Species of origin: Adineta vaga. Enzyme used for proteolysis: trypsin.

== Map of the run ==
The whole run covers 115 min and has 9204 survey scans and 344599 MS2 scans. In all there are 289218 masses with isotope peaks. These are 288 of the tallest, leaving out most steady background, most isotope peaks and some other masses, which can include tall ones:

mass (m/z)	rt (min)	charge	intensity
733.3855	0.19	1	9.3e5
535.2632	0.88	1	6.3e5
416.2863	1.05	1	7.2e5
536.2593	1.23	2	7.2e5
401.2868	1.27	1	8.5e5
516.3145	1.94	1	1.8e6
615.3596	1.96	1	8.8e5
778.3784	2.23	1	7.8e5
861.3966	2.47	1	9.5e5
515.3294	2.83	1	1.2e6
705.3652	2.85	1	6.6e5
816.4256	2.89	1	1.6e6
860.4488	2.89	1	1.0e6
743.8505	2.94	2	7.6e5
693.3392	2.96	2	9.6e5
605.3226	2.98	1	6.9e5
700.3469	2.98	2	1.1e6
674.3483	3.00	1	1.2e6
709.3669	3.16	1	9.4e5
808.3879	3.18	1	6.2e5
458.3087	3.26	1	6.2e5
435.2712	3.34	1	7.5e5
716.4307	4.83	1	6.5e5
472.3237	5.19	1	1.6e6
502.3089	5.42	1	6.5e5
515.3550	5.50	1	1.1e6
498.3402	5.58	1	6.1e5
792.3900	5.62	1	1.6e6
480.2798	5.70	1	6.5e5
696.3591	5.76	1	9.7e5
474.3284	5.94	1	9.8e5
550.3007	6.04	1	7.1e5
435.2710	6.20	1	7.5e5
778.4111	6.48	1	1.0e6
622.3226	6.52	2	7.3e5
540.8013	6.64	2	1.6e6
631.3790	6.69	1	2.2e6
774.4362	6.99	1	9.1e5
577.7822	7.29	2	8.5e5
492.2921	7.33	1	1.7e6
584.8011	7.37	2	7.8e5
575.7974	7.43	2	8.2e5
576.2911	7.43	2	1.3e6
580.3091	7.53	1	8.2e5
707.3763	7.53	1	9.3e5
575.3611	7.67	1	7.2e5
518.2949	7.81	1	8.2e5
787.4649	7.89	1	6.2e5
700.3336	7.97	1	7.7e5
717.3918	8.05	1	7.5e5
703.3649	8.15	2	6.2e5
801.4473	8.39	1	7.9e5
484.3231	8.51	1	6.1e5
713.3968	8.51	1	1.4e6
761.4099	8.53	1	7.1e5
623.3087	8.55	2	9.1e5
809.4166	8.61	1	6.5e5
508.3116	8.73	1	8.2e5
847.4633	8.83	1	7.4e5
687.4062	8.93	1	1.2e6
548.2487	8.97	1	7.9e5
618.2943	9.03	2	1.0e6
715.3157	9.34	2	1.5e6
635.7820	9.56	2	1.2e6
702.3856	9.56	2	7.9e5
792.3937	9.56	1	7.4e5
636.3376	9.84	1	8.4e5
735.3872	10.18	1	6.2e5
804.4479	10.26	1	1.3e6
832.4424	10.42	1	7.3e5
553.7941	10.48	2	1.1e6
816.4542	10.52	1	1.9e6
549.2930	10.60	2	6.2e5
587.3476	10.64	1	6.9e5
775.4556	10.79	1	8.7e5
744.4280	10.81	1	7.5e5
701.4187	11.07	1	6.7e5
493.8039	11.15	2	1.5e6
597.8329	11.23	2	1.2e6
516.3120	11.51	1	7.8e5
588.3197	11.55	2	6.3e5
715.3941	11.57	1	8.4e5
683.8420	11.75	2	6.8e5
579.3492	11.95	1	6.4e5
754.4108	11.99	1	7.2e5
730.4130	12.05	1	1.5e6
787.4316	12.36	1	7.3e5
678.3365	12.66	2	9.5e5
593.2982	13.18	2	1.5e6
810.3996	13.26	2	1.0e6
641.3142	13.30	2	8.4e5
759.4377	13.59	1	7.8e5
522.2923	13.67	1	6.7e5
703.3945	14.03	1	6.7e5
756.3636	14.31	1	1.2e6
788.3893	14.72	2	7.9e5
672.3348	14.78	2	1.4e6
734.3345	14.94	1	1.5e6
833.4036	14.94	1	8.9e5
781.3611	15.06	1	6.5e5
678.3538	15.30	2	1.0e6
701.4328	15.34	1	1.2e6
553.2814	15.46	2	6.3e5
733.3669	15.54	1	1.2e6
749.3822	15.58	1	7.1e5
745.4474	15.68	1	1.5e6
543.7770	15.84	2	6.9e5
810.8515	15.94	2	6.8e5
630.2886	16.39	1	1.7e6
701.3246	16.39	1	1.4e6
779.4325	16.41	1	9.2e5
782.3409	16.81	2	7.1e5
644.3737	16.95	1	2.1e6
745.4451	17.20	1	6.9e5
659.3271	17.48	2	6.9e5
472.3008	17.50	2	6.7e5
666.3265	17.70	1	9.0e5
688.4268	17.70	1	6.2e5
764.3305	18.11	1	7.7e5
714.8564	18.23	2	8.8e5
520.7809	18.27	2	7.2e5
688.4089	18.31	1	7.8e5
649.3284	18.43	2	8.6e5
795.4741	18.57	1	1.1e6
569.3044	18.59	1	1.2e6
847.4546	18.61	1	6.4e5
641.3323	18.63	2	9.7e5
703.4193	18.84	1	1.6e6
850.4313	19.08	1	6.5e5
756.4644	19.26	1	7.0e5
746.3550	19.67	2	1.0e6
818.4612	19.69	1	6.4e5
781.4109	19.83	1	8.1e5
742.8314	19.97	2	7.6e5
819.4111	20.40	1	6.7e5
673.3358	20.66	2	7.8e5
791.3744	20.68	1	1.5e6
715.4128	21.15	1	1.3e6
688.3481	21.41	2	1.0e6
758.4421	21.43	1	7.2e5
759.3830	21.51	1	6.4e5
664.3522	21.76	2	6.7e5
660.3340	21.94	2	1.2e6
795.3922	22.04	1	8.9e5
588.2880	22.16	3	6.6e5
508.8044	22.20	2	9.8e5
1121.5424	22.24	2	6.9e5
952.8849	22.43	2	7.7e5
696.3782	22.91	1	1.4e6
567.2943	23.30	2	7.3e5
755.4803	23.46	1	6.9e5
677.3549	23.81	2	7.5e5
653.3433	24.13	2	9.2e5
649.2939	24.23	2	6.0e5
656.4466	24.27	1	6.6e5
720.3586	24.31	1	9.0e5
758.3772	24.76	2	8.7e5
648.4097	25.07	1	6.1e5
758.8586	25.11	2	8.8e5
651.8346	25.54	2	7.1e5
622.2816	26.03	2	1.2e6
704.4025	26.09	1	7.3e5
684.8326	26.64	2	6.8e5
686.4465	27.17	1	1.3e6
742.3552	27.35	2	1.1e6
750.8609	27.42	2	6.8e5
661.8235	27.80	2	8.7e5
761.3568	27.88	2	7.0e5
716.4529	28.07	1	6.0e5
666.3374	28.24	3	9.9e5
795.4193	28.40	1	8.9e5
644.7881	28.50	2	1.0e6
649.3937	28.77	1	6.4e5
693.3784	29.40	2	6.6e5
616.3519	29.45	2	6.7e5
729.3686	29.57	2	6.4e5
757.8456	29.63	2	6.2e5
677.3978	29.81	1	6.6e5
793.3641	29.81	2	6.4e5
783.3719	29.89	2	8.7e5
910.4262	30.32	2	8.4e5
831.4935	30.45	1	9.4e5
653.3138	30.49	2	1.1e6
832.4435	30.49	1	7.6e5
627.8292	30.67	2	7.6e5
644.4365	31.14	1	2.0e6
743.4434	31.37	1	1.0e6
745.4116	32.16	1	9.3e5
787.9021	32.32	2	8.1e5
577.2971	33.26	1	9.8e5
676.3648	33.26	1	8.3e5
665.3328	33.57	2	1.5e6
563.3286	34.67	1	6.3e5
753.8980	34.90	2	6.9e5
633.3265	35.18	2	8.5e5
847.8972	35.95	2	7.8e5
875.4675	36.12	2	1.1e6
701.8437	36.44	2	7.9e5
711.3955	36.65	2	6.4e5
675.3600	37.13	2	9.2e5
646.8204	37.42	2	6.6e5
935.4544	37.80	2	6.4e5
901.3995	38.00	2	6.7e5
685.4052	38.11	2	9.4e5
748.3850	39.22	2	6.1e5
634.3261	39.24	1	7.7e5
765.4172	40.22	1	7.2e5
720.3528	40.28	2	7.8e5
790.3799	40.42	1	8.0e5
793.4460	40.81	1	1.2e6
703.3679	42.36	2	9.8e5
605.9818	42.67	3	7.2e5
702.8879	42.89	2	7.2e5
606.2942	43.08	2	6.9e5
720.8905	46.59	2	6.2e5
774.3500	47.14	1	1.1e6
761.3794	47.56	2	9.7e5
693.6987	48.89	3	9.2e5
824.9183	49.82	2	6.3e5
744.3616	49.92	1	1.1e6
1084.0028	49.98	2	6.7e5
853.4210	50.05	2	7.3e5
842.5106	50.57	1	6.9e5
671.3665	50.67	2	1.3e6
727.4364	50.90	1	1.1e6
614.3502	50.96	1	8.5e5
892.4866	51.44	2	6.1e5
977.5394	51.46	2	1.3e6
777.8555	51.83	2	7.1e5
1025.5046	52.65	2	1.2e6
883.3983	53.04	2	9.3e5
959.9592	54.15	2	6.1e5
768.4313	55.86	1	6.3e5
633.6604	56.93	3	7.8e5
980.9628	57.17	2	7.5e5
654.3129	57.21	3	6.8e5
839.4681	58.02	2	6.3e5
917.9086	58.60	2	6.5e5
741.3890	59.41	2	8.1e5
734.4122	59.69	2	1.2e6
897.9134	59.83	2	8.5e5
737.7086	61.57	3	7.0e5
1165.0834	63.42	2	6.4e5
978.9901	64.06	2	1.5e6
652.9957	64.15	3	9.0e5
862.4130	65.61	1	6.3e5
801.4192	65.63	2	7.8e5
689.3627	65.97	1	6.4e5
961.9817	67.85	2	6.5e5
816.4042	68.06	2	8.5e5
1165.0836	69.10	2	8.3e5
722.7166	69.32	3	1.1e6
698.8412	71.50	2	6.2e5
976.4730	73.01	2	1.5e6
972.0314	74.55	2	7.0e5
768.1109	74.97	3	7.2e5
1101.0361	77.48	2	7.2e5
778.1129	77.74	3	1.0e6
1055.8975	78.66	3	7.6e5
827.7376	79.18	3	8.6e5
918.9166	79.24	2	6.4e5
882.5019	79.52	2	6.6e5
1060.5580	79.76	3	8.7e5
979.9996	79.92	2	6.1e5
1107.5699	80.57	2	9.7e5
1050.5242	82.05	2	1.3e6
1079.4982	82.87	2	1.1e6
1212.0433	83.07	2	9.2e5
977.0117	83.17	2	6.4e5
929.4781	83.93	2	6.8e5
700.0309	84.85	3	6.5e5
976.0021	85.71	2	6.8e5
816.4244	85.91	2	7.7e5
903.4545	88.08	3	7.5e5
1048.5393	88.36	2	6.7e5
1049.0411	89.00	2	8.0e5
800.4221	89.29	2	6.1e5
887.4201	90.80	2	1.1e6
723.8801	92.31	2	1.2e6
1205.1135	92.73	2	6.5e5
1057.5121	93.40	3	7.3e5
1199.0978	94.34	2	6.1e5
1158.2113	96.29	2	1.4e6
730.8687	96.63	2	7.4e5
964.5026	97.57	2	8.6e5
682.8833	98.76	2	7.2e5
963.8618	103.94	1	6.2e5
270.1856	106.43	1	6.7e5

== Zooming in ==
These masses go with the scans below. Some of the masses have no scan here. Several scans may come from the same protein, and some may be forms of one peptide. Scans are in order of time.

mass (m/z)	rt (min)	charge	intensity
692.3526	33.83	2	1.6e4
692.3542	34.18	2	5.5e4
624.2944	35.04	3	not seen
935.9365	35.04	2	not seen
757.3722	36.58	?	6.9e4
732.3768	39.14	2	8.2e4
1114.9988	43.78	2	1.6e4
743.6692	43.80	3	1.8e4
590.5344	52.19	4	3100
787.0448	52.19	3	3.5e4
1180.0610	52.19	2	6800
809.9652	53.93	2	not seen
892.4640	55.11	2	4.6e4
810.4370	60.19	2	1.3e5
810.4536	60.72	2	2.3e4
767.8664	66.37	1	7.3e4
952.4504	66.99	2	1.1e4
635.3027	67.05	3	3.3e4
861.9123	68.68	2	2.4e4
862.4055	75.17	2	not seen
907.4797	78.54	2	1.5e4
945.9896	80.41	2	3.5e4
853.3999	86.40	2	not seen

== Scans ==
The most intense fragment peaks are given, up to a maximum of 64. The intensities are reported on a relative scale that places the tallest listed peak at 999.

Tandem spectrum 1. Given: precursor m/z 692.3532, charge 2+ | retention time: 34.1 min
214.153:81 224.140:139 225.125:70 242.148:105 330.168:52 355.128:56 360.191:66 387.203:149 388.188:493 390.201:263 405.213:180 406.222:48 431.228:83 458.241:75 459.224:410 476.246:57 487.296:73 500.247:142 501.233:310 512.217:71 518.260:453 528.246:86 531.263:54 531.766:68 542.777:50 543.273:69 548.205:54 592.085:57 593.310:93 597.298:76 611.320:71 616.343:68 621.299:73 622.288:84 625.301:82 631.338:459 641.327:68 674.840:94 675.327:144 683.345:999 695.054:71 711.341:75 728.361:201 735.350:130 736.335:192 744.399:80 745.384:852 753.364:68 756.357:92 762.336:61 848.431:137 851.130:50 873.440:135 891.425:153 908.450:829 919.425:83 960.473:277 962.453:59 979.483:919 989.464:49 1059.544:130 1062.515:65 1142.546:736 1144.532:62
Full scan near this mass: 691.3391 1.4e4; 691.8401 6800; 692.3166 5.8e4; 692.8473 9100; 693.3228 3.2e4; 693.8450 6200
Suggested sequence: QLYAYNIQNEK [0.99]
Protein: a variant or close relative of Uncharacterized protein (EDS130_LOCUS10682, A0A813Q3G6, Adineta ricciae)
Fragment annotation:
| m/z | ion |
|---|---|
| 214.15 | a2 |
| 224.14 | b2-H2O |
| 225.13 | b2-NH3 |
| 242.15 | b2 |
| 387.20 | b3-H2O |
| 388.19 | b3-NH3 |
| 390.20 | y3 |
| 405.21 | b3 |
| 458.24 | b4-H2O |
| 459.22 | b4-NH3 |
| 476.25 | b4 |
| 500.25 | y4-H2O |
| 501.23 | y4-NH3 |
| 512.22 | int YAYN |
| 518.26 | y4 |
| 621.30 | b5-H2O |
| 622.29 | b5-NH3 |
| 631.34 | y5 |
| 683.35 | parent-H2O++ |
| 728.36 | y6-NH3 |
| 735.35 | b6-H2O |
| 736.34 | b6-NH3 |
| 745.38 | y6 |
| 753.36 | b6 |
| 848.43 | b7-H2O |
| 891.43 | y7-NH3 |
| 908.45 | y7 |
| 962.45 | y8-NH3 |
| 979.48 | y8 |
| 1142.55 | y9 |

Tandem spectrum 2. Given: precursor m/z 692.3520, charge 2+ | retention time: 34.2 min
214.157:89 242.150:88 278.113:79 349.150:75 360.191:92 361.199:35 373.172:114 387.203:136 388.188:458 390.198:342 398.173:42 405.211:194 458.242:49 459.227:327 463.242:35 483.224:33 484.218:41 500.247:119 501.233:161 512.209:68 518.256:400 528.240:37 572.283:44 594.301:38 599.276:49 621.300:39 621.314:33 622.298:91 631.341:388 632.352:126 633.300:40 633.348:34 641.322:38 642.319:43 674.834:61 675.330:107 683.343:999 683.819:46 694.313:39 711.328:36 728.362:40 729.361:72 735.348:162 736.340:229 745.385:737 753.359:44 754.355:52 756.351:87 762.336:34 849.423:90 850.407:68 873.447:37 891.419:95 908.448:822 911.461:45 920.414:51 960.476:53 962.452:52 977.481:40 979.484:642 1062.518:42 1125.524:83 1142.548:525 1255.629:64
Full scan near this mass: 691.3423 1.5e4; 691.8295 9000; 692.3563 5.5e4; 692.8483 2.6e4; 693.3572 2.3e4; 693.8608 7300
The same precursor as scan 1 and at about the same time. Shared peaks include that scan's b6, y3, y4, y5, y6, y7, y8 and y9.
Suggested sequence: QLYAYNIQNEK [0.99]
Protein: a variant or close relative of Uncharacterized protein (EDS130_LOCUS10682, A0A813Q3G6, Adineta ricciae)
Fragment annotation:
| m/z | ion |
|---|---|
| 214.16 | a2 |
| 242.15 | b2 |
| 278.11 | int YN |
| 349.15 | int AYN |
| 373.17 | y3-NH3 |
| 387.20 | b3-H2O |
| 388.19 | b3-NH3 |
| 390.20 | y3 |
| 398.17 | int YAY |
| 405.21 | b3 |
| 458.24 | b4-H2O |
| 459.23 | b4-NH3 |
| 500.25 | y4-H2O |
| 501.23 | y4-NH3 |
| 518.26 | y4 |
| 621.30 | b5-H2O |
| 631.34 | y5 |
| 683.34 | parent-H2O++ |
| 728.36 | y6-NH3 |
| 735.35 | b6-H2O |
| 745.39 | y6 |
| 753.36 | b6 |
| 891.42 | y7-NH3 |
| 908.45 | y7 |
| 962.45 | y8-NH3 |
| 977.48 | b8-NH3 |
| 979.48 | y8 |
| 1125.52 | y9-NH3 |
| 1142.55 | y9 |
| 1255.63 | y10 |

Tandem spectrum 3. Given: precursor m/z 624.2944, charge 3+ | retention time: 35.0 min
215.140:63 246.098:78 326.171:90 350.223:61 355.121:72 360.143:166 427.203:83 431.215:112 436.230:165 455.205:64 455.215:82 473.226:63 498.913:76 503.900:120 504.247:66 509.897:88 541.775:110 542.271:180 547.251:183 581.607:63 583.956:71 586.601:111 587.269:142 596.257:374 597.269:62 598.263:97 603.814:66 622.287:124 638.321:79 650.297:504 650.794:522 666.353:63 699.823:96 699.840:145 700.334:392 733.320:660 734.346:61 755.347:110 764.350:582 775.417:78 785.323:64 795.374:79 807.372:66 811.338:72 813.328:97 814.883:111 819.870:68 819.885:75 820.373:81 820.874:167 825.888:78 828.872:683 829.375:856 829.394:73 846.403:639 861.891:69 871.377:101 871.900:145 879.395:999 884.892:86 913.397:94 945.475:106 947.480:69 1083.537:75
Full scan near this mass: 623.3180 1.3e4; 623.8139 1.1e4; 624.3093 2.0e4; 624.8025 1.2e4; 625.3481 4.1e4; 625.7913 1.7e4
Suggested sequence: ITQ[Deamidated]EVGC[Carbamidomethyl]HVIHC[Carbamidomethyl]FNR [0.99]
Protein: a variant or close relative of Uncharacterized protein (EDS130_LOCUS10682, A0A813Q3G6, Adineta ricciae)
Fragment annotation:
| m/z | ion |
|---|---|
| 215.14 | b2 |
| 326.17 | b3-H2O |
| 355.12 | int GC[Carbamidomethyl]H |
| 360.14 | int TQ[Deamidated]E |
| 436.23 | y3 |
| 455.22 | b4-H2O |
| 473.23 | b4 |
| 541.78 | y8++ |
| 586.60 | y14+++ |
| 596.26 | y4 |
| 638.32 | b11++ |
| 650.30 | y10++ |
| 650.79 | y10++ iso1 |
| 699.82 | y11++ |
| 733.32 | y5 |
| 755.35 | y12-H2O++ |
| 764.35 | y12++ |
| 819.87 | y13-H2O++ |
| 820.37 | y13-H2O++ iso1 |
| 828.87 | y13++ |
| 829.38 | y6-NH3 |
| 846.40 | y6 |
| 879.40 | y14++ |
| 945.48 | y7 |

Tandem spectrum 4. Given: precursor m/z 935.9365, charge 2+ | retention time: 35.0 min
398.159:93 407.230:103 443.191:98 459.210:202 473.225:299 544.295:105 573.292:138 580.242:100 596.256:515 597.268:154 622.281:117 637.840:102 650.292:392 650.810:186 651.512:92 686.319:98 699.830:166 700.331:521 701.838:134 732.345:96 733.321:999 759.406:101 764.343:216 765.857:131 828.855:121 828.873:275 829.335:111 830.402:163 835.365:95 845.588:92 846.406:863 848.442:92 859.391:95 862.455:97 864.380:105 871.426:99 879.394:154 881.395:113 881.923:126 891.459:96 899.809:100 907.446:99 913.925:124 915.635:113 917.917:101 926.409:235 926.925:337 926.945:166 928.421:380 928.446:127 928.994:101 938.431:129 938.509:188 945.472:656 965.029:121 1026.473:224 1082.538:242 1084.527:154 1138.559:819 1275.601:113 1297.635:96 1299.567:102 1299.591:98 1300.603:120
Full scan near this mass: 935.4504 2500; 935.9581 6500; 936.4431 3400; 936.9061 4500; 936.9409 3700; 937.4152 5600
Same neutral mass as scan 3, in a different charge state and at about the same time. Shared peaks include scan 3's y5, y6, y7, y10++, y11++, y12++, y13++ and y14++.
Suggested sequence: ITQ[Deamidated]EVGC[Carbamidomethyl]HVIHC[Carbamidomethyl]FNR [0.99]
Protein: a variant or close relative of Uncharacterized protein (EDS130_LOCUS10682, A0A813Q3G6, Adineta ricciae)
Fragment annotation:
| m/z | ion |
|---|---|
| 459.21 | int TQ[Deamidated]EV |
| 473.23 | b4 |
| 596.26 | y4 |
| 650.29 | y10++ |
| 699.83 | y11++ |
| 733.32 | y5 |
| 764.34 | y12++ |
| 828.87 | y13++ |
| 846.41 | y6 |
| 879.39 | y14++ |
| 926.41 | b8 |
| 926.93 | parent-H2O++ |
| 928.45 | y7-NH3 |
| 945.47 | y7 |
| 1082.54 | y8 |
| 1138.56 | b10 |
| 1275.60 | b11 |
| 1299.59 | y10 |
| 1300.60 | y10 iso1 |

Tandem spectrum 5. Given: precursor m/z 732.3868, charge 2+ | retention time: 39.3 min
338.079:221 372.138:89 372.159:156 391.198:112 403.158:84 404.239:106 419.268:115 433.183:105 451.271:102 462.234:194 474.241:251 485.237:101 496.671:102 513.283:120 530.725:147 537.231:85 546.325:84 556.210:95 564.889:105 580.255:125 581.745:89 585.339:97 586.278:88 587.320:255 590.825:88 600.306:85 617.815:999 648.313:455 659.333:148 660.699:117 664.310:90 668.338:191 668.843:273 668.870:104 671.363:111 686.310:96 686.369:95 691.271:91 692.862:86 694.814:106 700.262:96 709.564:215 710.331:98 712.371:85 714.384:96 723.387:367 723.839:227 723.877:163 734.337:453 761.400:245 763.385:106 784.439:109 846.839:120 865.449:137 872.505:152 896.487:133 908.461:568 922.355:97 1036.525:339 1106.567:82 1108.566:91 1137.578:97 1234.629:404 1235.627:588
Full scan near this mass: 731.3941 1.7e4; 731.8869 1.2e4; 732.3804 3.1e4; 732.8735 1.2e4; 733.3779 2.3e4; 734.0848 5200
Suggested sequence: KTPTQFIWASER [0.99]
Protein: Uncharacterized protein (EDS130_LOCUS10682, A0A813Q3G6, Adineta ricciae)
Fragment annotation:
| m/z | ion |
|---|---|
| 391.20 | y3 |
| 462.23 | y4 |
| 474.24 | int PTQF |
| 587.32 | int PTQFI |
| 617.82 | y10++ |
| 648.31 | y5 |
| 659.33 | y11-H2O++ |
| 668.34 | y11++ |
| 668.84 | y11++ iso1 |
| 723.39 | parent-H2O++ |
| 723.88 | parent-NH3++ |
| 761.40 | y6 |
| 908.46 | y7 |
| 1036.53 | y8 |
| 1137.58 | y9 |
| 1234.63 | y10 |
| 1235.63 | y10 iso1 |

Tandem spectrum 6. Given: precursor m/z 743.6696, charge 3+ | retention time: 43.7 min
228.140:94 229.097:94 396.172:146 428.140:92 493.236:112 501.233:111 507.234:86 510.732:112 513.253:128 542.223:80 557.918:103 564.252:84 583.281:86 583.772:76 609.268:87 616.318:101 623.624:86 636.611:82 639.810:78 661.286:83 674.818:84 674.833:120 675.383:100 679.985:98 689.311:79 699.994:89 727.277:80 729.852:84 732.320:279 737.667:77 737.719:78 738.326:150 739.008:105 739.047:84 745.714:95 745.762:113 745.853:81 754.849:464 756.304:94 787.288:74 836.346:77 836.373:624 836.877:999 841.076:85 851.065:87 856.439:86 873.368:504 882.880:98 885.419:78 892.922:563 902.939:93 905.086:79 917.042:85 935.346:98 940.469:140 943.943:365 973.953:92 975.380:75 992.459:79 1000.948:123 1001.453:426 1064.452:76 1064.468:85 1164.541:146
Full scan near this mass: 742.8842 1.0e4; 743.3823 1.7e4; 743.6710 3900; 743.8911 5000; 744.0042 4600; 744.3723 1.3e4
Suggested sequence: NNDTIYC[Propionamide]AVYKPNDEQDR [0.40]; or anything else [0.60]
Protein: Uncharacterized protein (EDS130_LOCUS10682, A0A813Q3G6, Adineta ricciae), if the peptide is right
Fragment annotation:
| m/z | ion |
|---|---|
| 229.10 | b2 |
| 428.14 | b4-NH3 |
| 501.23 | y8++ |
| 737.67 | parent-H2O+++ |
| 745.85 | y12-H2O++ |
| 754.85 | y12++ |
| 836.37 | y13++ |
| 836.88 | y13++ iso1 |
| 873.37 | y7 |
| 892.92 | y14++ |
| 992.46 | y16-NH3++ |
| 1000.95 | y16++ |
| 1001.45 | y8 |
| 1164.54 | y9 |

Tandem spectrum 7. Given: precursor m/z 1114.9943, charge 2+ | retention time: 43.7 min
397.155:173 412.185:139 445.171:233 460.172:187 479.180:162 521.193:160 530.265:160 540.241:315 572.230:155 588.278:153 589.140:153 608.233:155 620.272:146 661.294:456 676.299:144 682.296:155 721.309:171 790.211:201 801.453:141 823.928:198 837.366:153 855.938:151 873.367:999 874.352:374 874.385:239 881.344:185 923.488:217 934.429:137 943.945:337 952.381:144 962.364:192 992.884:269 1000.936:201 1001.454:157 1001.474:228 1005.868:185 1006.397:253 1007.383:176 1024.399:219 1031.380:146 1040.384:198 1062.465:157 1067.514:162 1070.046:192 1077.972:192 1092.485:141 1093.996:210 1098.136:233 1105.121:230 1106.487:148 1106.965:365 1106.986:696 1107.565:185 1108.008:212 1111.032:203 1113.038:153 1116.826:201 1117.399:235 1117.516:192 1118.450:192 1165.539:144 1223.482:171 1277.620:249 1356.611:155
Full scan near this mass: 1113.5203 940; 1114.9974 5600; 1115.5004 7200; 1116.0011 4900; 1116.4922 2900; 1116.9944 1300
Suggested sequence: no reliable match

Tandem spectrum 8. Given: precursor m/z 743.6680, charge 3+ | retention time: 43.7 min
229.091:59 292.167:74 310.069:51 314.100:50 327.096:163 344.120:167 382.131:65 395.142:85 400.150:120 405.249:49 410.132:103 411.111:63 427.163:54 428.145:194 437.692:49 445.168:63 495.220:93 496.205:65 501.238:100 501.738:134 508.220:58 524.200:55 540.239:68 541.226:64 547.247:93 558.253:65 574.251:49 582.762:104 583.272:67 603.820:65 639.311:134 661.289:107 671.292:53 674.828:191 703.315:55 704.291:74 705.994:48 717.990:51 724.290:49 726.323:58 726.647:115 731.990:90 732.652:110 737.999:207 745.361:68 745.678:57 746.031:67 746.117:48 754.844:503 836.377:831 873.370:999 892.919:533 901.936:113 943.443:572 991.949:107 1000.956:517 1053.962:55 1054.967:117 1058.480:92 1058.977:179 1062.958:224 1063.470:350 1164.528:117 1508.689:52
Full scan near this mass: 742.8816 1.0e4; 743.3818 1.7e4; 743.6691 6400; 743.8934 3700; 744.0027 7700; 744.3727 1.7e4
Suggested sequence: unknown

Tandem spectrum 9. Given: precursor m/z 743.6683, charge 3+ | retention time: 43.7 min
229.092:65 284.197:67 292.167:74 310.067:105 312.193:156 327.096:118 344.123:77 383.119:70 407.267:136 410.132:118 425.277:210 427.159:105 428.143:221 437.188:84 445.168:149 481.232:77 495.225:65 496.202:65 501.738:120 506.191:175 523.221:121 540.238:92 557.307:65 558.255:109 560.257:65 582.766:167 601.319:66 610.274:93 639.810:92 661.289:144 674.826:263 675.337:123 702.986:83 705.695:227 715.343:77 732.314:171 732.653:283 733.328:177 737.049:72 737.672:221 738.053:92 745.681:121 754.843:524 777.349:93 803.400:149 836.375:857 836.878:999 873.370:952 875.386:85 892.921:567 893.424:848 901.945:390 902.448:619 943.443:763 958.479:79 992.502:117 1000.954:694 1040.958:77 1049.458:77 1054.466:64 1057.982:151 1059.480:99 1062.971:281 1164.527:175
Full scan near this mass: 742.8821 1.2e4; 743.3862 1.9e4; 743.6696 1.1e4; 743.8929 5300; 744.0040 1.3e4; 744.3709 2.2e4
Suggested sequence: unassigned

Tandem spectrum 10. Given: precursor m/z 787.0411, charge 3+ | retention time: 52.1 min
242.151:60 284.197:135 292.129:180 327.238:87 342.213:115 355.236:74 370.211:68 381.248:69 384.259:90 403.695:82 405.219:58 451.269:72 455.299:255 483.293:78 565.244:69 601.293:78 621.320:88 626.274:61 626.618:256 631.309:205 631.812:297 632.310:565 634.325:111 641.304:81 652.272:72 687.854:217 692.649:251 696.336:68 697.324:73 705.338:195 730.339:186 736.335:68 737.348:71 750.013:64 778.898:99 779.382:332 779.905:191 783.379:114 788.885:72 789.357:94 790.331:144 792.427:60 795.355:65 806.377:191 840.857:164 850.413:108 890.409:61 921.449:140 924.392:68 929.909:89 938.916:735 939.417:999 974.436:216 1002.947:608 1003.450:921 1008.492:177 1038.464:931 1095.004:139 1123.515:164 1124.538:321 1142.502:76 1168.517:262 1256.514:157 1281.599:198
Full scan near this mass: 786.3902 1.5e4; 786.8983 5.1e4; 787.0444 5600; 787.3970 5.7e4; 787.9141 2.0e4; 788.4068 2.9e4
Suggested sequence: LGIAGAPVTHWDGYDTHYTER [0.99]
Protein: Uncharacterized protein (EDS130_LOCUS10682, A0A813Q3G6, Adineta ricciae)
Fragment annotation:
| m/z | ion |
|---|---|
| 242.15 | int GIA |
| 284.20 | b3 |
| 327.24 | a4 |
| 355.24 | b4 |
| 403.70 | y6++ |
| 455.30 | a6 |
| 483.29 | b6 |
| 692.65 | y18+++ |
| 705.34 | y5 |
| 730.34 | y19+++ |
| 789.36 | y6-NH3 |
| 790.33 | y12++ |
| 806.38 | y6 |
| 840.86 | y13++ |
| 929.91 | y15-H2O++ |
| 938.92 | y15++ |
| 939.42 | y15++ iso1 |
| 974.44 | y16++ |
| 1002.95 | y17++ |
| 1003.45 | y17++ iso1 |
| 1038.46 | y18++ |
| 1095.00 | y19++ |
| 1123.52 | y20++ |
| 1256.51 | y10 |

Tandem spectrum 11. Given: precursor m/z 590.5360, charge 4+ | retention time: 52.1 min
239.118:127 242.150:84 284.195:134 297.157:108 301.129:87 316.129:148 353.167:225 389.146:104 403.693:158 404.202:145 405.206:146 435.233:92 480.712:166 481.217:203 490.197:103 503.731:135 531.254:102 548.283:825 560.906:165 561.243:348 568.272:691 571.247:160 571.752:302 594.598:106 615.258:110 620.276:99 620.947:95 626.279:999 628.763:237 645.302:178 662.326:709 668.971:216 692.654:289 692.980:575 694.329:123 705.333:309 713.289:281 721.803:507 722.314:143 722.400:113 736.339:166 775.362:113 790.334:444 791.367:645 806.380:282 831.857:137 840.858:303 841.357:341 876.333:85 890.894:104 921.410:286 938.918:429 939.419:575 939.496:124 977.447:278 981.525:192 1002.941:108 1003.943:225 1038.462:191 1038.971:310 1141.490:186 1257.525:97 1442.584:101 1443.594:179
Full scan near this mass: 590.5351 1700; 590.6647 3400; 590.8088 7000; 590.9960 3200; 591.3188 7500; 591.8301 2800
Same neutral mass as scan 10, in a different charge state and at about the same time. The peaks in common include that scan's y6, y6++, y12++, y13++, y15++, y17++, y18++ and y18+++.
Suggested sequence: LGIAGAPVTHWDGYDTHYTER [0.99]
Protein: Uncharacterized protein (EDS130_LOCUS10682, A0A813Q3G6, Adineta ricciae)
Fragment annotation:
| m/z | ion |
|---|---|
| 242.15 | int GIA |
| 284.20 | b3 |
| 297.16 | int AGAP |
| 301.13 | int HY |
| 353.17 | y5++ |
| 403.69 | y6++ |
| 405.21 | y3 |
| 435.23 | int PVTH |
| 560.91 | y13+++ |
| 568.27 | y4 |
| 571.25 | y9++ |
| 626.28 | y15+++ |
| 628.76 | y10++ |
| 668.97 | y17+++ |
| 692.65 | y18+++ |
| 705.33 | y5 |
| 713.29 | y11-NH3++ |
| 721.80 | y11++ |
| 736.34 | int PVTHWD |
| 790.33 | y12++ |
| 806.38 | y6 |
| 831.86 | y13-H2O++ |
| 840.86 | y13++ |
| 841.36 | y13++ iso1 |
| 921.41 | y7 |
| 938.92 | y15++ |
| 939.42 | y15++ iso1 |
| 1002.94 | y17++ |
| 1038.46 | y18++ |
| 1038.97 | y18++ iso1 |
| 1141.49 | y9 |
| 1442.58 | y11 |

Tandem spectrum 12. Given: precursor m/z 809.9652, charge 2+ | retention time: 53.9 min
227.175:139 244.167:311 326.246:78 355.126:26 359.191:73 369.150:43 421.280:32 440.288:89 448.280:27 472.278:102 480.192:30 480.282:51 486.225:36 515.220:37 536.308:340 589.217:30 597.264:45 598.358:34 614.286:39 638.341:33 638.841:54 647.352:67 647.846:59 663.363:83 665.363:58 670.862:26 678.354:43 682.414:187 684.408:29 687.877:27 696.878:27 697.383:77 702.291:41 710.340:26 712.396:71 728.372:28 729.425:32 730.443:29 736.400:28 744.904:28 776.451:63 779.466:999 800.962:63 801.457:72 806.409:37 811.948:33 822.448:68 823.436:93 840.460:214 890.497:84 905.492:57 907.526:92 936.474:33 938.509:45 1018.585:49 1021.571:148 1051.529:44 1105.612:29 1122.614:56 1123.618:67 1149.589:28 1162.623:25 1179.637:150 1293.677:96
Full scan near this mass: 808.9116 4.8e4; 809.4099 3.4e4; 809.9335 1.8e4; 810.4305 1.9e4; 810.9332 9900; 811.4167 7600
Suggested sequence: LLVNGTNQPPIIDPK [0.99]
Protein: a variant or close relative of Uncharacterized protein (EDS130_LOCUS10682, A0A813Q3G6, Adineta ricciae)
Fragment annotation:
| m/z | ion |
|---|---|
| 227.18 | b2 |
| 244.17 | y2 |
| 326.25 | b3 |
| 359.19 | y3 |
| 421.28 | int PPII |
| 440.29 | b4 |
| 472.28 | y4 |
| 480.28 | b5-NH3 |
| 536.31 | int PPIID |
| 598.36 | b6 |
| 638.34 | y12-H2O++ |
| 647.35 | y12++ |
| 682.41 | y6 |
| 684.41 | a7 |
| 687.88 | y13-H2O++ |
| 696.88 | y13++ |
| 712.40 | b7 |
| 744.90 | y14-NH3++ |
| 779.47 | y7 |
| 800.96 | parent-H2O++ |
| 801.46 | parent-NH3++ |
| 822.45 | b8-H2O |
| 823.44 | b8-NH3 |
| 840.46 | b8 |
| 890.50 | y8-NH3 |
| 907.53 | y8 |
| 1021.57 | y9 |
| 1122.61 | y10 |
| 1123.62 | y10 iso1 |
| 1162.62 | y11-NH3 |
| 1179.64 | y11 |
| 1293.68 | y12 |

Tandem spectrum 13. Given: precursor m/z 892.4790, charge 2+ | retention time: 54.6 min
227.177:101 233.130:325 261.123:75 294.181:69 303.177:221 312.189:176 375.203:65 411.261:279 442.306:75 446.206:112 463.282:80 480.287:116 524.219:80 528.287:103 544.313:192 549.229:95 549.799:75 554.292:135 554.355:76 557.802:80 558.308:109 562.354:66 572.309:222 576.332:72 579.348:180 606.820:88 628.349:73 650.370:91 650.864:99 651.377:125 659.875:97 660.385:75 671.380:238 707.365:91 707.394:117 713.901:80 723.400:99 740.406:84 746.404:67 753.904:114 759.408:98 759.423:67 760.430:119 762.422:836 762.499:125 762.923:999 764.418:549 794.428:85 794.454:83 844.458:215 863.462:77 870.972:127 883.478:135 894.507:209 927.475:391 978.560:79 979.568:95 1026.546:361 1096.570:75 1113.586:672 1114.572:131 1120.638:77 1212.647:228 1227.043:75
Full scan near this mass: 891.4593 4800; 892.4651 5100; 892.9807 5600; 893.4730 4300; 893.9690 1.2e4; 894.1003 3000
Suggested sequence: PYPTLVSVYGGPHLQR [0.50]; or PYPTIVSVYGGPHLQR [0.50]
Protein: a variant or close relative of Uncharacterized protein (EDS130_LOCUS10682, A0A813Q3G6, Adineta ricciae)
Fragment annotation for the first candidate:
| m/z | ion |
|---|---|
| 233.13 | a2 |
| 261.12 | b2 |
| 294.18 | int PTL-H2O |
| 303.18 | y2 |
| 312.19 | int PTL |
| 411.26 | int PTLV |
| 544.31 | a5 |
| 554.29 | b5-H2O |
| 572.31 | b5 |
| 606.82 | y11++ |
| 650.37 | y5 |
| 671.38 | b6 |
| 707.39 | y6 |
| 713.90 | y13++ |
| 740.41 | b7-H2O |
| 753.90 | y14-NH3++ |
| 762.42 | y14++ |
| 762.92 | y14++ iso1 |
| 764.42 | y7 |
| 883.48 | parent-H2O++ |
| 927.48 | y8 |
| 1026.55 | y9 |
| 1096.57 | y10-NH3 |
| 1113.59 | y10 |
| 1212.65 | y11 |

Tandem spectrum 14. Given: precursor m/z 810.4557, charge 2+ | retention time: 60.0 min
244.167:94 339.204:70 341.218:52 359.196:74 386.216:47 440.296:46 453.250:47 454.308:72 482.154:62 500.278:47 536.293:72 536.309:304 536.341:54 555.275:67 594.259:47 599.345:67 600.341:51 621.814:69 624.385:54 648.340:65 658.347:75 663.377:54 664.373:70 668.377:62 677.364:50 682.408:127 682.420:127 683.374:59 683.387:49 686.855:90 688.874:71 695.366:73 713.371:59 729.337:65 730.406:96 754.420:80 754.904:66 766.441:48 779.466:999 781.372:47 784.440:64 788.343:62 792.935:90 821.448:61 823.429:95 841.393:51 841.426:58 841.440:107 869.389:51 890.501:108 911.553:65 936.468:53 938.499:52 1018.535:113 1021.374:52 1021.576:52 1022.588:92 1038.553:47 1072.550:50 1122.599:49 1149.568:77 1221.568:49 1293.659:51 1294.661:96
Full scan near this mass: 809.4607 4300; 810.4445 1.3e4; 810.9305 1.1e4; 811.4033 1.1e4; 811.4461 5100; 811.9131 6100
Relative to scan 12, this peptide measures about 0.98 Da heavier. Recurring here: scan 12's y2, y3, y6, y7, y9 and y10. Shifted by that mass: that scan's b6 to 599.35, b7 to 713.37, b8 to 841.44, y12 to 1294.66.
Suggested sequence: LLVN[Deamidated]GTNQPPIIDPK [0.95]
Protein: a variant or close relative of Uncharacterized protein (EDS130_LOCUS10682, A0A813Q3G6, Adineta ricciae)
Fragment annotation:
| m/z | ion |
|---|---|
| 244.17 | y2 |
| 359.20 | y3 |
| 536.31 | int PPIID |
| 599.35 | b6 |
| 682.41 | y6 |
| 695.37 | b7-H2O |
| 713.37 | b7 |
| 779.47 | y7 |
| 823.43 | b8-H2O |
| 841.44 | b8 |
| 890.50 | y8-NH3 |
| 938.50 | b9 |
| 1018.54 | b10-NH3 |
| 1021.58 | y9 |
| 1122.60 | y10 |
| 1294.66 | y12 |

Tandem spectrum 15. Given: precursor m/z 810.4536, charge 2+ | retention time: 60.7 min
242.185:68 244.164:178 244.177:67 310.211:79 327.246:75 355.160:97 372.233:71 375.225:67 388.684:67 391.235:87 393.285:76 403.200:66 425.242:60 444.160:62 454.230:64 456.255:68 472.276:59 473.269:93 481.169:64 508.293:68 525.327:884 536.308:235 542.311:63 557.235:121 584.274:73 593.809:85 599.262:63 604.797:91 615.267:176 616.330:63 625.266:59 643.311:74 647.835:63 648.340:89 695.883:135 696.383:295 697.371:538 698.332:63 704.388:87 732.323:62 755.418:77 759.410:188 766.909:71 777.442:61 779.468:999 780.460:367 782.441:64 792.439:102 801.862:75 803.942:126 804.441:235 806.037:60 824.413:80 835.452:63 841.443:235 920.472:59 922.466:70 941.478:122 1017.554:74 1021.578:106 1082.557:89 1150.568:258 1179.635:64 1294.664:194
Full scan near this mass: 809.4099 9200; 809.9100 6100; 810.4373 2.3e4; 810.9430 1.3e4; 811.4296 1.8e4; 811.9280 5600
Same precursor as scan 14. Shared peaks include scan 14's b8, y2, y7 and y12.
Suggested sequence: LLVN[Deamidated]GTNQPPIIDPK [0.99]
Protein: a variant or close relative of Uncharacterized protein (EDS130_LOCUS10682, A0A813Q3G6, Adineta ricciae)
Fragment annotation:
| m/z | ion |
|---|---|
| 244.16 | y2 |
| 472.28 | y4 |
| 536.31 | int PPIID |
| 647.84 | y12++ |
| 648.34 | y12++ iso1 |
| 697.37 | y13++ |
| 779.47 | y7 |
| 824.41 | b8-NH3 |
| 841.44 | b8 |
| 1179.64 | y11 |
| 1294.66 | y12 |

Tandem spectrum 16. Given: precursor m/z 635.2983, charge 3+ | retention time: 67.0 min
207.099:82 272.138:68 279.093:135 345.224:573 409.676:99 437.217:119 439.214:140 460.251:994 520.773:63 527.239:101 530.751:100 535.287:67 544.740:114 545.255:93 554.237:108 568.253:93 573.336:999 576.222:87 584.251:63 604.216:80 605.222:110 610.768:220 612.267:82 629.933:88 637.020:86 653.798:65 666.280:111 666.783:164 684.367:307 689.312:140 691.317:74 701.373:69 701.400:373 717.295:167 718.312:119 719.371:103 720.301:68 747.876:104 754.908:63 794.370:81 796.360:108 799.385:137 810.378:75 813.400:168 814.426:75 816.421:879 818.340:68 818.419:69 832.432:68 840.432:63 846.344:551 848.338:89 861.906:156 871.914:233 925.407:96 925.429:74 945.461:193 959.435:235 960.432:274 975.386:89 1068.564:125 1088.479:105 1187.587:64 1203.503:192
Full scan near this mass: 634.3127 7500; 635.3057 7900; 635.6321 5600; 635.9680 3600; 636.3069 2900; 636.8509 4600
Suggested sequence: YDMGHLELEDQIDGVR[Methyl] [0.60]; or YDMGHLELEDQID[Methyl]GVR [0.25]; or anything else [0.15]
Protein: Uncharacterized protein (EDS130_LOCUS10682, A0A813Q3G6, Adineta ricciae)
Fragment annotation for the first candidate:
| m/z | ion |
|---|---|
| 279.09 | b2 |
| 345.22 | y3 |
| 437.22 | int GHLE |
| 439.21 | int MGHL |
| 460.25 | y4 |
| 520.77 | y9-H2O++ |
| 544.74 | b9++ |
| 573.34 | y5 |
| 576.22 | a5 |
| 604.22 | b5 |
| 666.28 | b11++ |
| 666.78 | b11++ iso1 |
| 684.37 | y6-NH3 |
| 689.31 | a6 |
| 701.40 | y6 |
| 717.30 | b6 |
| 719.37 | y12++ |
| 747.88 | y13++ |
| 799.39 | y7-NH3 |
| 813.40 | y14++ |
| 816.42 | y7 |
| 846.34 | b7 |
| 861.91 | y15-H2O++ |
| 945.46 | y8 |
| 959.44 | b8 |
| 960.43 | b8 iso1 |
| 1088.48 | b9 |
| 1187.59 | y10 |
| 1203.50 | b10 |

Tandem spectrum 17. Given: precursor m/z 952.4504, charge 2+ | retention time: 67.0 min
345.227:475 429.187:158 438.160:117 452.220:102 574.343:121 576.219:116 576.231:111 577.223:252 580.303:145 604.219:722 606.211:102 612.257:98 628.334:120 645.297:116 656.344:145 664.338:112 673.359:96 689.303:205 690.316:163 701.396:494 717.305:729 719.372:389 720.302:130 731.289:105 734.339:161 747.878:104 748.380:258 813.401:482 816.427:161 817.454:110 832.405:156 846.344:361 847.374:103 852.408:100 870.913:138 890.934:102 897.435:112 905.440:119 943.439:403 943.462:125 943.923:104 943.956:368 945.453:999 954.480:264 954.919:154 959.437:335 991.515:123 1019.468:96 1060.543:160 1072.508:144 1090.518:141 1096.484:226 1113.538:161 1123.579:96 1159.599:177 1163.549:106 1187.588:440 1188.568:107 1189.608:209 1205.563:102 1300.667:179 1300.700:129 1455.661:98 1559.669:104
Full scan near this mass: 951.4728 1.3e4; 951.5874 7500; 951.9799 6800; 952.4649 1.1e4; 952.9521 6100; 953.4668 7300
Suggested sequence: YDMGHLELEDQIDGVR[Methyl] [0.80]; or YDMGHLELEDQID[Methyl]GVR [0.05]; or anything else [0.15]
Protein: Uncharacterized protein (EDS130_LOCUS10682, A0A813Q3G6, Adineta ricciae)
Fragment annotation for the first candidate:
| m/z | ion |
|---|---|
| 345.23 | y3 |
| 604.22 | b5 |
| 701.40 | y6 |
| 717.31 | b6 |
| 719.37 | y12++ |
| 747.88 | y13++ |
| 813.40 | y14++ |
| 816.43 | y7 |
| 846.34 | b7 |
| 870.91 | y15++ |
| 943.44 | parent-H2O++ |
| 943.92 | parent-NH3++ |
| 945.45 | y8 |
| 959.44 | b8 |
| 1187.59 | y10 |
| 1300.67 | y11 |
| 1559.67 | b13 |

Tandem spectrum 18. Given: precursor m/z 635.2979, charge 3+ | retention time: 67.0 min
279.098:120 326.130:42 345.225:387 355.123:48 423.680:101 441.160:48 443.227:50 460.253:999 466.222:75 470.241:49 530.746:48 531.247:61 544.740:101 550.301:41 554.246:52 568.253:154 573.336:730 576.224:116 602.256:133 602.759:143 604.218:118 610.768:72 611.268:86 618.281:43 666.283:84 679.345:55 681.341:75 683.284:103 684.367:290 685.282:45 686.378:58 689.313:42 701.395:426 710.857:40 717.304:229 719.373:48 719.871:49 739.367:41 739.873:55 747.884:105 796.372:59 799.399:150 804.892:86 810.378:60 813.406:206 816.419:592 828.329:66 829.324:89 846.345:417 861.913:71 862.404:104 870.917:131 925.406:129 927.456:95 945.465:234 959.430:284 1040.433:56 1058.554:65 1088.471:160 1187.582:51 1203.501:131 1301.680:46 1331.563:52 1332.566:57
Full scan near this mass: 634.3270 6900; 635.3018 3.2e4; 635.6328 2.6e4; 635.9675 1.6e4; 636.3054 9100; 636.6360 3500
Suggested sequence: YDMGHLELEDQIDGVR[Methyl] [0.65]; or YDMGHLELEDQID[Methyl]GVR [0.25]; or anything else [0.10]
Protein: Uncharacterized protein (EDS130_LOCUS10682, A0A813Q3G6, Adineta ricciae)
Fragment annotation for the first candidate:
| m/z | ion |
|---|---|
| 279.10 | b2 |
| 326.13 | int MGH |
| 345.23 | y3 |
| 423.68 | b7++ |
| 443.23 | y4-NH3 |
| 460.25 | y4 |
| 544.74 | b9++ |
| 573.34 | y5 |
| 576.22 | a5 |
| 602.26 | b10++ |
| 602.76 | b10++ iso1 |
| 604.22 | b5 |
| 666.28 | b11++ |
| 684.37 | y6-NH3 |
| 689.31 | a6 |
| 701.40 | y6 |
| 710.86 | y12-NH3++ |
| 717.30 | b6 |
| 719.37 | y12++ |
| 719.87 | y12++ iso1 |
| 739.37 | y13-NH3++ |
| 739.87 | y13-NH3++ iso1 |
| 747.88 | y13++ |
| 799.40 | y7-NH3 |
| 804.89 | y14-NH3++ |
| 813.41 | y14++ |
| 816.42 | y7 |
| 828.33 | b7-H2O |
| 846.35 | b7 |
| 861.91 | y15-H2O++ |
| 862.40 | y15-NH3++ |
| 870.92 | y15++ |
| 927.46 | y8-H2O |
| 945.47 | y8 |
| 959.43 | b8 |
| 1058.55 | y9 |
| 1088.47 | b9 |
| 1187.58 | y10 |
| 1203.50 | b10 |
| 1331.56 | b11 |
| 1332.57 | b11 iso1 |

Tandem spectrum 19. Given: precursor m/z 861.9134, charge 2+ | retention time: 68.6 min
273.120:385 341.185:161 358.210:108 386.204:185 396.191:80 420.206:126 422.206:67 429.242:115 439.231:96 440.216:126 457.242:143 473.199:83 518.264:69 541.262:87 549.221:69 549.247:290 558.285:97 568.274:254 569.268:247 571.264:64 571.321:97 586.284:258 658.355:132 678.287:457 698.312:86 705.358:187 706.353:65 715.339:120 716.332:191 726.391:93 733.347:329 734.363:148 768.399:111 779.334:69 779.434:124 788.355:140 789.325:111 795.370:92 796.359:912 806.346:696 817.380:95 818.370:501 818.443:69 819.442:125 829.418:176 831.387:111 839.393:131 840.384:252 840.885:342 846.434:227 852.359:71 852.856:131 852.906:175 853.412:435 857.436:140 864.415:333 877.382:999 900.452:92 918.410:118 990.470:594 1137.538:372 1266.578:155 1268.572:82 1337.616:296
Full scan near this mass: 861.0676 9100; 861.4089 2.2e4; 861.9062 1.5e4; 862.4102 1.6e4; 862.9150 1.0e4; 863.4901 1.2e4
Suggested sequence: TNGLAEFIAQEEMNR [0.99]
Protein: Uncharacterized protein (EDS130_LOCUS10682, A0A813Q3G6, Adineta ricciae)
Fragment annotation:
| m/z | ion |
|---|---|
| 273.12 | b3 |
| 358.21 | a4 |
| 386.20 | b4 |
| 420.21 | y3 |
| 439.23 | b5-H2O |
| 440.22 | b5-NH3 |
| 457.24 | b5 |
| 549.25 | y4 |
| 558.29 | a6 |
| 568.27 | b6-H2O |
| 569.27 | y9++ |
| 586.28 | b6 |
| 678.29 | y5 |
| 705.36 | a7 |
| 715.34 | b7-H2O |
| 716.33 | b7-NH3 |
| 733.35 | b7 |
| 789.33 | y6-NH3 |
| 806.35 | y6 |
| 818.44 | a8 |
| 829.42 | b8-NH3 |
| 846.43 | b8 |
| 852.91 | parent-H2O++ |
| 877.38 | y7 |
| 900.45 | b9-NH3 |
| 990.47 | y8 |
| 1137.54 | y9 |
| 1266.58 | y10 |
| 1337.62 | y11 |

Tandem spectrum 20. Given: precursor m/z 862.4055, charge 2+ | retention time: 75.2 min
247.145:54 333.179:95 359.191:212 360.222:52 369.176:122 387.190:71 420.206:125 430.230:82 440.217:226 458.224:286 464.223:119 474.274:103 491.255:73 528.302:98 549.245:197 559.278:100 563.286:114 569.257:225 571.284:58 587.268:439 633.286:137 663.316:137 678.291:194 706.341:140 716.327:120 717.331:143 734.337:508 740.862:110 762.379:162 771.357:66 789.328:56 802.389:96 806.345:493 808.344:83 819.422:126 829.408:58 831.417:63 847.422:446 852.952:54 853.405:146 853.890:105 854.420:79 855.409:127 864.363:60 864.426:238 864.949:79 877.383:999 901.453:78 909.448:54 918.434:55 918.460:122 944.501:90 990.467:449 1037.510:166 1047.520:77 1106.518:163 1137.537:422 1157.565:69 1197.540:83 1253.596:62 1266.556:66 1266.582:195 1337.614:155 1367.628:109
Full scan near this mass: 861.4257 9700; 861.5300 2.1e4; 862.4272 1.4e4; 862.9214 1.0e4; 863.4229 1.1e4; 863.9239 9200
Against scan 19, the neutral mass is about 0.98 Da heavier. The peaks in common include scan 19's y4, y5, y6, y7, y8, y9, y10 and y11. Shifted by that mass: scan 19's b4 to 387.19, b5 to 458.22, b6 to 587.27, b7 to 734.34, b8 to 847.42.
Suggested sequence: TN[Deamidated]GLAEFIAQEEMNR [0.95]
Protein: Uncharacterized protein (EDS130_LOCUS10682, A0A813Q3G6, Adineta ricciae)
Fragment annotation:
| m/z | ion |
|---|---|
| 359.19 | a4 |
| 369.18 | b4-H2O |
| 387.19 | b4 |
| 420.21 | y3 |
| 430.23 | a5 |
| 440.22 | b5-H2O |
| 458.22 | b5 |
| 549.25 | y4 |
| 569.26 | b6-H2O |
| 587.27 | b6 |
| 678.29 | y5 |
| 706.34 | a7 |
| 716.33 | b7-H2O |
| 734.34 | b7 |
| 789.33 | y6-NH3 |
| 806.35 | y6 |
| 819.42 | a8 |
| 829.41 | b8-H2O |
| 847.42 | b8 |
| 853.41 | parent-H2O++ |
| 853.89 | parent-NH3++ |
| 877.38 | y7 |
| 918.46 | b9 |
| 990.47 | y8 |
| 1137.54 | y9 |
| 1266.58 | y10 |
| 1337.61 | y11 |

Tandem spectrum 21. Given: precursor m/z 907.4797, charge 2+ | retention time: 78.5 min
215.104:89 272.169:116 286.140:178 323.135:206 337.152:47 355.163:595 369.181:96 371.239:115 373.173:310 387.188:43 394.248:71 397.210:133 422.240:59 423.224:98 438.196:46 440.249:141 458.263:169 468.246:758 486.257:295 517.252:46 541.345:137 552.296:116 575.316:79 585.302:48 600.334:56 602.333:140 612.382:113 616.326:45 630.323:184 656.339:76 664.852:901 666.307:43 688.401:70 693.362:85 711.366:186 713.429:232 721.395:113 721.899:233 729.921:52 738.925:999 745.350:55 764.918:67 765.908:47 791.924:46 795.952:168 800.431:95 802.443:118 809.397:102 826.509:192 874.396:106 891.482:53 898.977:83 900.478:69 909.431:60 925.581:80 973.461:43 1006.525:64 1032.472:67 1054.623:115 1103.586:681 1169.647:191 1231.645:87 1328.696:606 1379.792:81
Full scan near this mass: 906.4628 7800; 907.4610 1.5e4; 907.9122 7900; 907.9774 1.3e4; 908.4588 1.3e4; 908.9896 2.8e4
Suggested sequence: DVASLPQPGFNLAESIR [0.99]
Protein: Uncharacterized protein (EDS130_LOCUS10682, A0A813Q3G6, Adineta ricciae)
Fragment annotation:
| m/z | ion |
|---|---|
| 215.10 | b2 |
| 286.14 | b3 |
| 355.16 | b4-H2O |
| 373.17 | b4 |
| 458.26 | a5 |
| 468.25 | b5-H2O |
| 486.26 | b5 |
| 552.30 | y10++ |
| 575.32 | y5 |
| 616.33 | y11++ |
| 656.34 | y12-NH3++ |
| 664.85 | y12++ |
| 688.40 | y6 |
| 693.36 | b7-H2O |
| 711.37 | b7 |
| 721.40 | y13++ |
| 764.92 | y14++ |
| 791.92 | y15-NH3++ |
| 800.43 | y15++ |
| 802.44 | y7 |
| 1006.53 | y9 |
| 1103.59 | y10 |
| 1231.65 | y11 |
| 1328.70 | y12 |

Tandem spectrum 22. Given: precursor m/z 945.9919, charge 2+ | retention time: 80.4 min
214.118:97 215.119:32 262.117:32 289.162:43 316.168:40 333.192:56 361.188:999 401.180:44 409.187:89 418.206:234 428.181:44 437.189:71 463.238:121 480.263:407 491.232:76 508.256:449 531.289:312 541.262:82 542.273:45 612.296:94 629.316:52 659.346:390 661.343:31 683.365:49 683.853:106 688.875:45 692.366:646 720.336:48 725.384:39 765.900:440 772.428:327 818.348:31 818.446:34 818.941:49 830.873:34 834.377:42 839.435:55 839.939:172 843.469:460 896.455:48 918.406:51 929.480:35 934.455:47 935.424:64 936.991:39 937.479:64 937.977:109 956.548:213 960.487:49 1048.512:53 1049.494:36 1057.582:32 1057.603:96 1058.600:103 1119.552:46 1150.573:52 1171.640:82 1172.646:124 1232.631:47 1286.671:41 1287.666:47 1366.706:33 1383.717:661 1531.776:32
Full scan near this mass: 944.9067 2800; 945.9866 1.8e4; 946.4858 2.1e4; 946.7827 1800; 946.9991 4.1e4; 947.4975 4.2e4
Suggested sequence: VNFFPDNTLALQIENR [0.99]
Protein: Uncharacterized protein (EDS130_LOCUS10682, A0A813Q3G6, Adineta ricciae)
Fragment annotation:
| m/z | ion |
|---|---|
| 214.12 | b2 |
| 262.12 | int NF |
| 289.16 | y2 |
| 333.19 | a3 |
| 361.19 | b3 |
| 401.18 | y3-NH3 |
| 409.19 | int NFF |
| 418.21 | y3 |
| 428.18 | int PDNT |
| 480.26 | a4 |
| 491.23 | b4-NH3 |
| 508.26 | b4 |
| 531.29 | y4 |
| 541.26 | int PDNTL |
| 612.30 | int PDNTLA |
| 659.35 | y5 |
| 683.37 | y12-H2O++ |
| 683.85 | y12-NH3++ |
| 692.37 | y12++ |
| 720.34 | b6 |
| 765.90 | y13++ |
| 772.43 | y6 |
| 834.38 | b7 |
| 839.44 | y14++ |
| 843.47 | y7 |
| 896.46 | y15++ |
| 918.41 | b8-NH3 |
| 935.42 | b8 |
| 936.99 | parent-H2O++ |
| 937.48 | parent-NH3++ |
| 937.98 | parent-NH3++ iso1 |
| 956.55 | y8 |
| 1048.51 | b9 |
| 1057.60 | y9 |
| 1058.60 | y9 iso1 |
| 1119.55 | b10 |
| 1171.64 | y10 |
| 1232.63 | b11 |
| 1286.67 | y11 |
| 1287.67 | y11 iso1 |
| 1366.71 | y12-NH3 |
| 1383.72 | y12 |

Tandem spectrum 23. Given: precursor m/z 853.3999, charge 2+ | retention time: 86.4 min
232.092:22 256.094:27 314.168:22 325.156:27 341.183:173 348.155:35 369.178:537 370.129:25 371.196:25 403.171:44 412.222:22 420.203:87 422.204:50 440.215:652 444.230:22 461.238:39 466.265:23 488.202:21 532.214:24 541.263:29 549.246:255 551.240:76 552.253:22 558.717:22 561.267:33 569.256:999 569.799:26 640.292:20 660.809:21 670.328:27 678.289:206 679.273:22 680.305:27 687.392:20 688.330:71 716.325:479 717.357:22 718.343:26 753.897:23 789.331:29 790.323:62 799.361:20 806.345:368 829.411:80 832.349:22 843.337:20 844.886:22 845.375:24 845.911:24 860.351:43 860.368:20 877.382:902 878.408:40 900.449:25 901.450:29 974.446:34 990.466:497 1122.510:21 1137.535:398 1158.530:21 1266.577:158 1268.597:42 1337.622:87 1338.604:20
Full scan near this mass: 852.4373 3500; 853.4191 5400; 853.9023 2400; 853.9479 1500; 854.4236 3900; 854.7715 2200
Compared with scan 19, the neutral mass is about 17.03 Da lighter. The peaks in common include that scan's y4, y5, y6, y7, y8, y9, y10 and y11. Shifted by that mass: scan 19's b3 to 256.09, b4 to 369.18, b5 to 440.22, b6 to 569.26, b7 to 716.33.
Suggested sequence: TN[Ammonia-loss]GLAEFIAQEEMNR [0.70]; or anything else [0.30]
Protein: Uncharacterized protein (EDS130_LOCUS10682, A0A813Q3G6, Adineta ricciae), if the peptide is right
Fragment annotation:
| m/z | ion |
|---|---|
| 256.09 | b3 |
| 341.18 | a4 |
| 348.16 | int AEF |
| 369.18 | b4 |
| 371.20 | int GLAE |
| 403.17 | y3-NH3 |
| 412.22 | a5 |
| 420.20 | y3 |
| 422.20 | b5-H2O |
| 440.22 | b5 |
| 461.24 | int LAEF |
| 532.21 | y4-NH3 |
| 541.26 | a6 |
| 549.25 | y4 |
| 551.24 | b6-H2O |
| 569.26 | b6 |
| 678.29 | y5 |
| 688.33 | a7 |
| 716.33 | b7 |
| 806.35 | y6 |
| 829.41 | b8 |
| 844.89 | parent-NH3++ |
| 860.35 | y7-NH3 |
| 877.38 | y7 |
| 900.45 | b9 |
| 990.47 | y8 |
| 1137.54 | y9 |
| 1266.58 | y10 |
| 1337.62 | y11 |

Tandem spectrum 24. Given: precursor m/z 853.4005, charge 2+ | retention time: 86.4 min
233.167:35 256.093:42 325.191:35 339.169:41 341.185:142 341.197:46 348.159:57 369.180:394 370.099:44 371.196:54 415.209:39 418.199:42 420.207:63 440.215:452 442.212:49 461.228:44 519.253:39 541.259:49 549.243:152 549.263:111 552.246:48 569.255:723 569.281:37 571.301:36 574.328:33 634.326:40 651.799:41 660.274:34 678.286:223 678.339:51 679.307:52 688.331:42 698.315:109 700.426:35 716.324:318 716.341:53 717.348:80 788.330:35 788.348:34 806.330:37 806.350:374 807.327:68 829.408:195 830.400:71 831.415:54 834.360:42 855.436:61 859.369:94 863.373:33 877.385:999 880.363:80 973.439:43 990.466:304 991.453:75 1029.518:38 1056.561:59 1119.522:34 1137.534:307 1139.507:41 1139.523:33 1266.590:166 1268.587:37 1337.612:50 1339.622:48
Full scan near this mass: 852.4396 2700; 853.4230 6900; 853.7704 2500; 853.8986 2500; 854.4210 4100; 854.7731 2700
Compared with scan 19, the neutral mass is about 17.03 Da lighter. Shared peaks include that scan's y5, y6, y7, y8, y9, y9++, y10 and y11. Moved by the same mass: that scan's b3 to 256.09, b4 to 369.18, b5 to 440.22, b6 to 569.26, b7 to 716.32.
Suggested sequence: TN[Ammonia-loss]GLAEFIAQEEMNR [0.70]; or anything else [0.30]
Protein: Uncharacterized protein (EDS130_LOCUS10682, A0A813Q3G6, Adineta ricciae), if the peptide is right
Fragment annotation:
| m/z | ion |
|---|---|
| 256.09 | b3 |
| 339.17 | int N[Ammonia-loss]GLA |
| 341.19 | a4 |
| 369.18 | b4 |
| 371.20 | int GLAE |
| 420.21 | y3 |
| 440.22 | b5 |
| 541.26 | a6 |
| 549.24 | y4 |
| 569.26 | b6 |
| 569.28 | y9++ |
| 660.27 | y5-H2O |
| 678.29 | y5 |
| 688.33 | a7 |
| 698.32 | b7-H2O |
| 716.32 | b7 |
| 717.35 | y12-NH3++ |
| 788.33 | y6-H2O |
| 806.35 | y6 |
| 829.41 | b8 |
| 859.37 | y7-H2O |
| 877.39 | y7 |
| 973.44 | y8-NH3 |
| 990.47 | y8 |
| 1119.52 | y9-H2O |
| 1137.53 | y9 |
| 1139.52 | b11-H2O |
| 1266.59 | y10 |
| 1268.59 | b12-H2O |
| 1337.61 | y11 |

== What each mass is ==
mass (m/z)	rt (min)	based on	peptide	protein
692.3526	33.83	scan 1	QLYAYNIQNEK	a variant or close relative of Uncharacterized protein (A0A813Q3G6)
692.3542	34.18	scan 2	QLYAYNIQNEK	a variant or close relative of Uncharacterized protein (A0A813Q3G6)
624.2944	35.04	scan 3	ITQ[Deamidated]EVGC[Carbamidomethyl]HVIHC[Carbamidomethyl]FNR	a variant or close relative of Uncharacterized protein (A0A813Q3G6)
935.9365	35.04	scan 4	ITQ[Deamidated]EVGC[Carbamidomethyl]HVIHC[Carbamidomethyl]FNR	a variant or close relative of Uncharacterized protein (A0A813Q3G6)
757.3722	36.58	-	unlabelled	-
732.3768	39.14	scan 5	KTPTQFIWASER	Uncharacterized protein (A0A813Q3G6)
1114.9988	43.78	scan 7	unlabelled	-
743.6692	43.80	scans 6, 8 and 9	NNDTIYC[Propionamide]AVYKPNDEQDR (only a guess)	Uncharacterized protein (A0A813Q3G6), if the peptide is right
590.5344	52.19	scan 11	LGIAGAPVTHWDGYDTHYTER	Uncharacterized protein (A0A813Q3G6)
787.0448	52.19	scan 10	LGIAGAPVTHWDGYDTHYTER	Uncharacterized protein (A0A813Q3G6)
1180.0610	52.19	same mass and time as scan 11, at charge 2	LGIAGAPVTHWDGYDTHYTER	Uncharacterized protein (A0A813Q3G6)
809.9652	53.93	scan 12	LLVNGTNQPPIIDPK	a variant or close relative of Uncharacterized protein (A0A813Q3G6)
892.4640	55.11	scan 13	PYPTLVSVYGGPHLQR (I or L uncertain)	a variant or close relative of Uncharacterized protein (A0A813Q3G6)
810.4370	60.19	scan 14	LLVN[Deamidated]GTNQPPIIDPK	a variant or close relative of Uncharacterized protein (A0A813Q3G6)
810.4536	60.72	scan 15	LLVN[Deamidated]GTNQPPIIDPK	a variant or close relative of Uncharacterized protein (A0A813Q3G6)
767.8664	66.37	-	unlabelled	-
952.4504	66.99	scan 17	YDMGHLELEDQIDGVR[Methyl] (site uncertain)	Uncharacterized protein (A0A813Q3G6)
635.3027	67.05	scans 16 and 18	YDMGHLELEDQIDGVR[Methyl] (site uncertain)	Uncharacterized protein (A0A813Q3G6)
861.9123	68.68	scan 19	TNGLAEFIAQEEMNR	Uncharacterized protein (A0A813Q3G6)
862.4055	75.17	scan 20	TN[Deamidated]GLAEFIAQEEMNR	Uncharacterized protein (A0A813Q3G6)
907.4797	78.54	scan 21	DVASLPQPGFNLAESIR	Uncharacterized protein (A0A813Q3G6)
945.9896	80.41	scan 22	VNFFPDNTLALQIENR	Uncharacterized protein (A0A813Q3G6)
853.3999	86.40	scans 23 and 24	TN[Ammonia-loss]GLAEFIAQEEMNR (uncertain)	Uncharacterized protein (A0A813Q3G6), if the peptide is right

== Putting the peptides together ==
- Scans 1, 2, 3, 4, 5, 10, 11, 12, 13, 14, 15, 16, 17, 18, 19, 20, 21 and 22: 10 peptides of Uncharacterized protein (EDS130_LOCUS10682, A0A813Q3G6, Adineta ricciae) or of its close relatives. Scans 6, 23 and 24 may belong here too.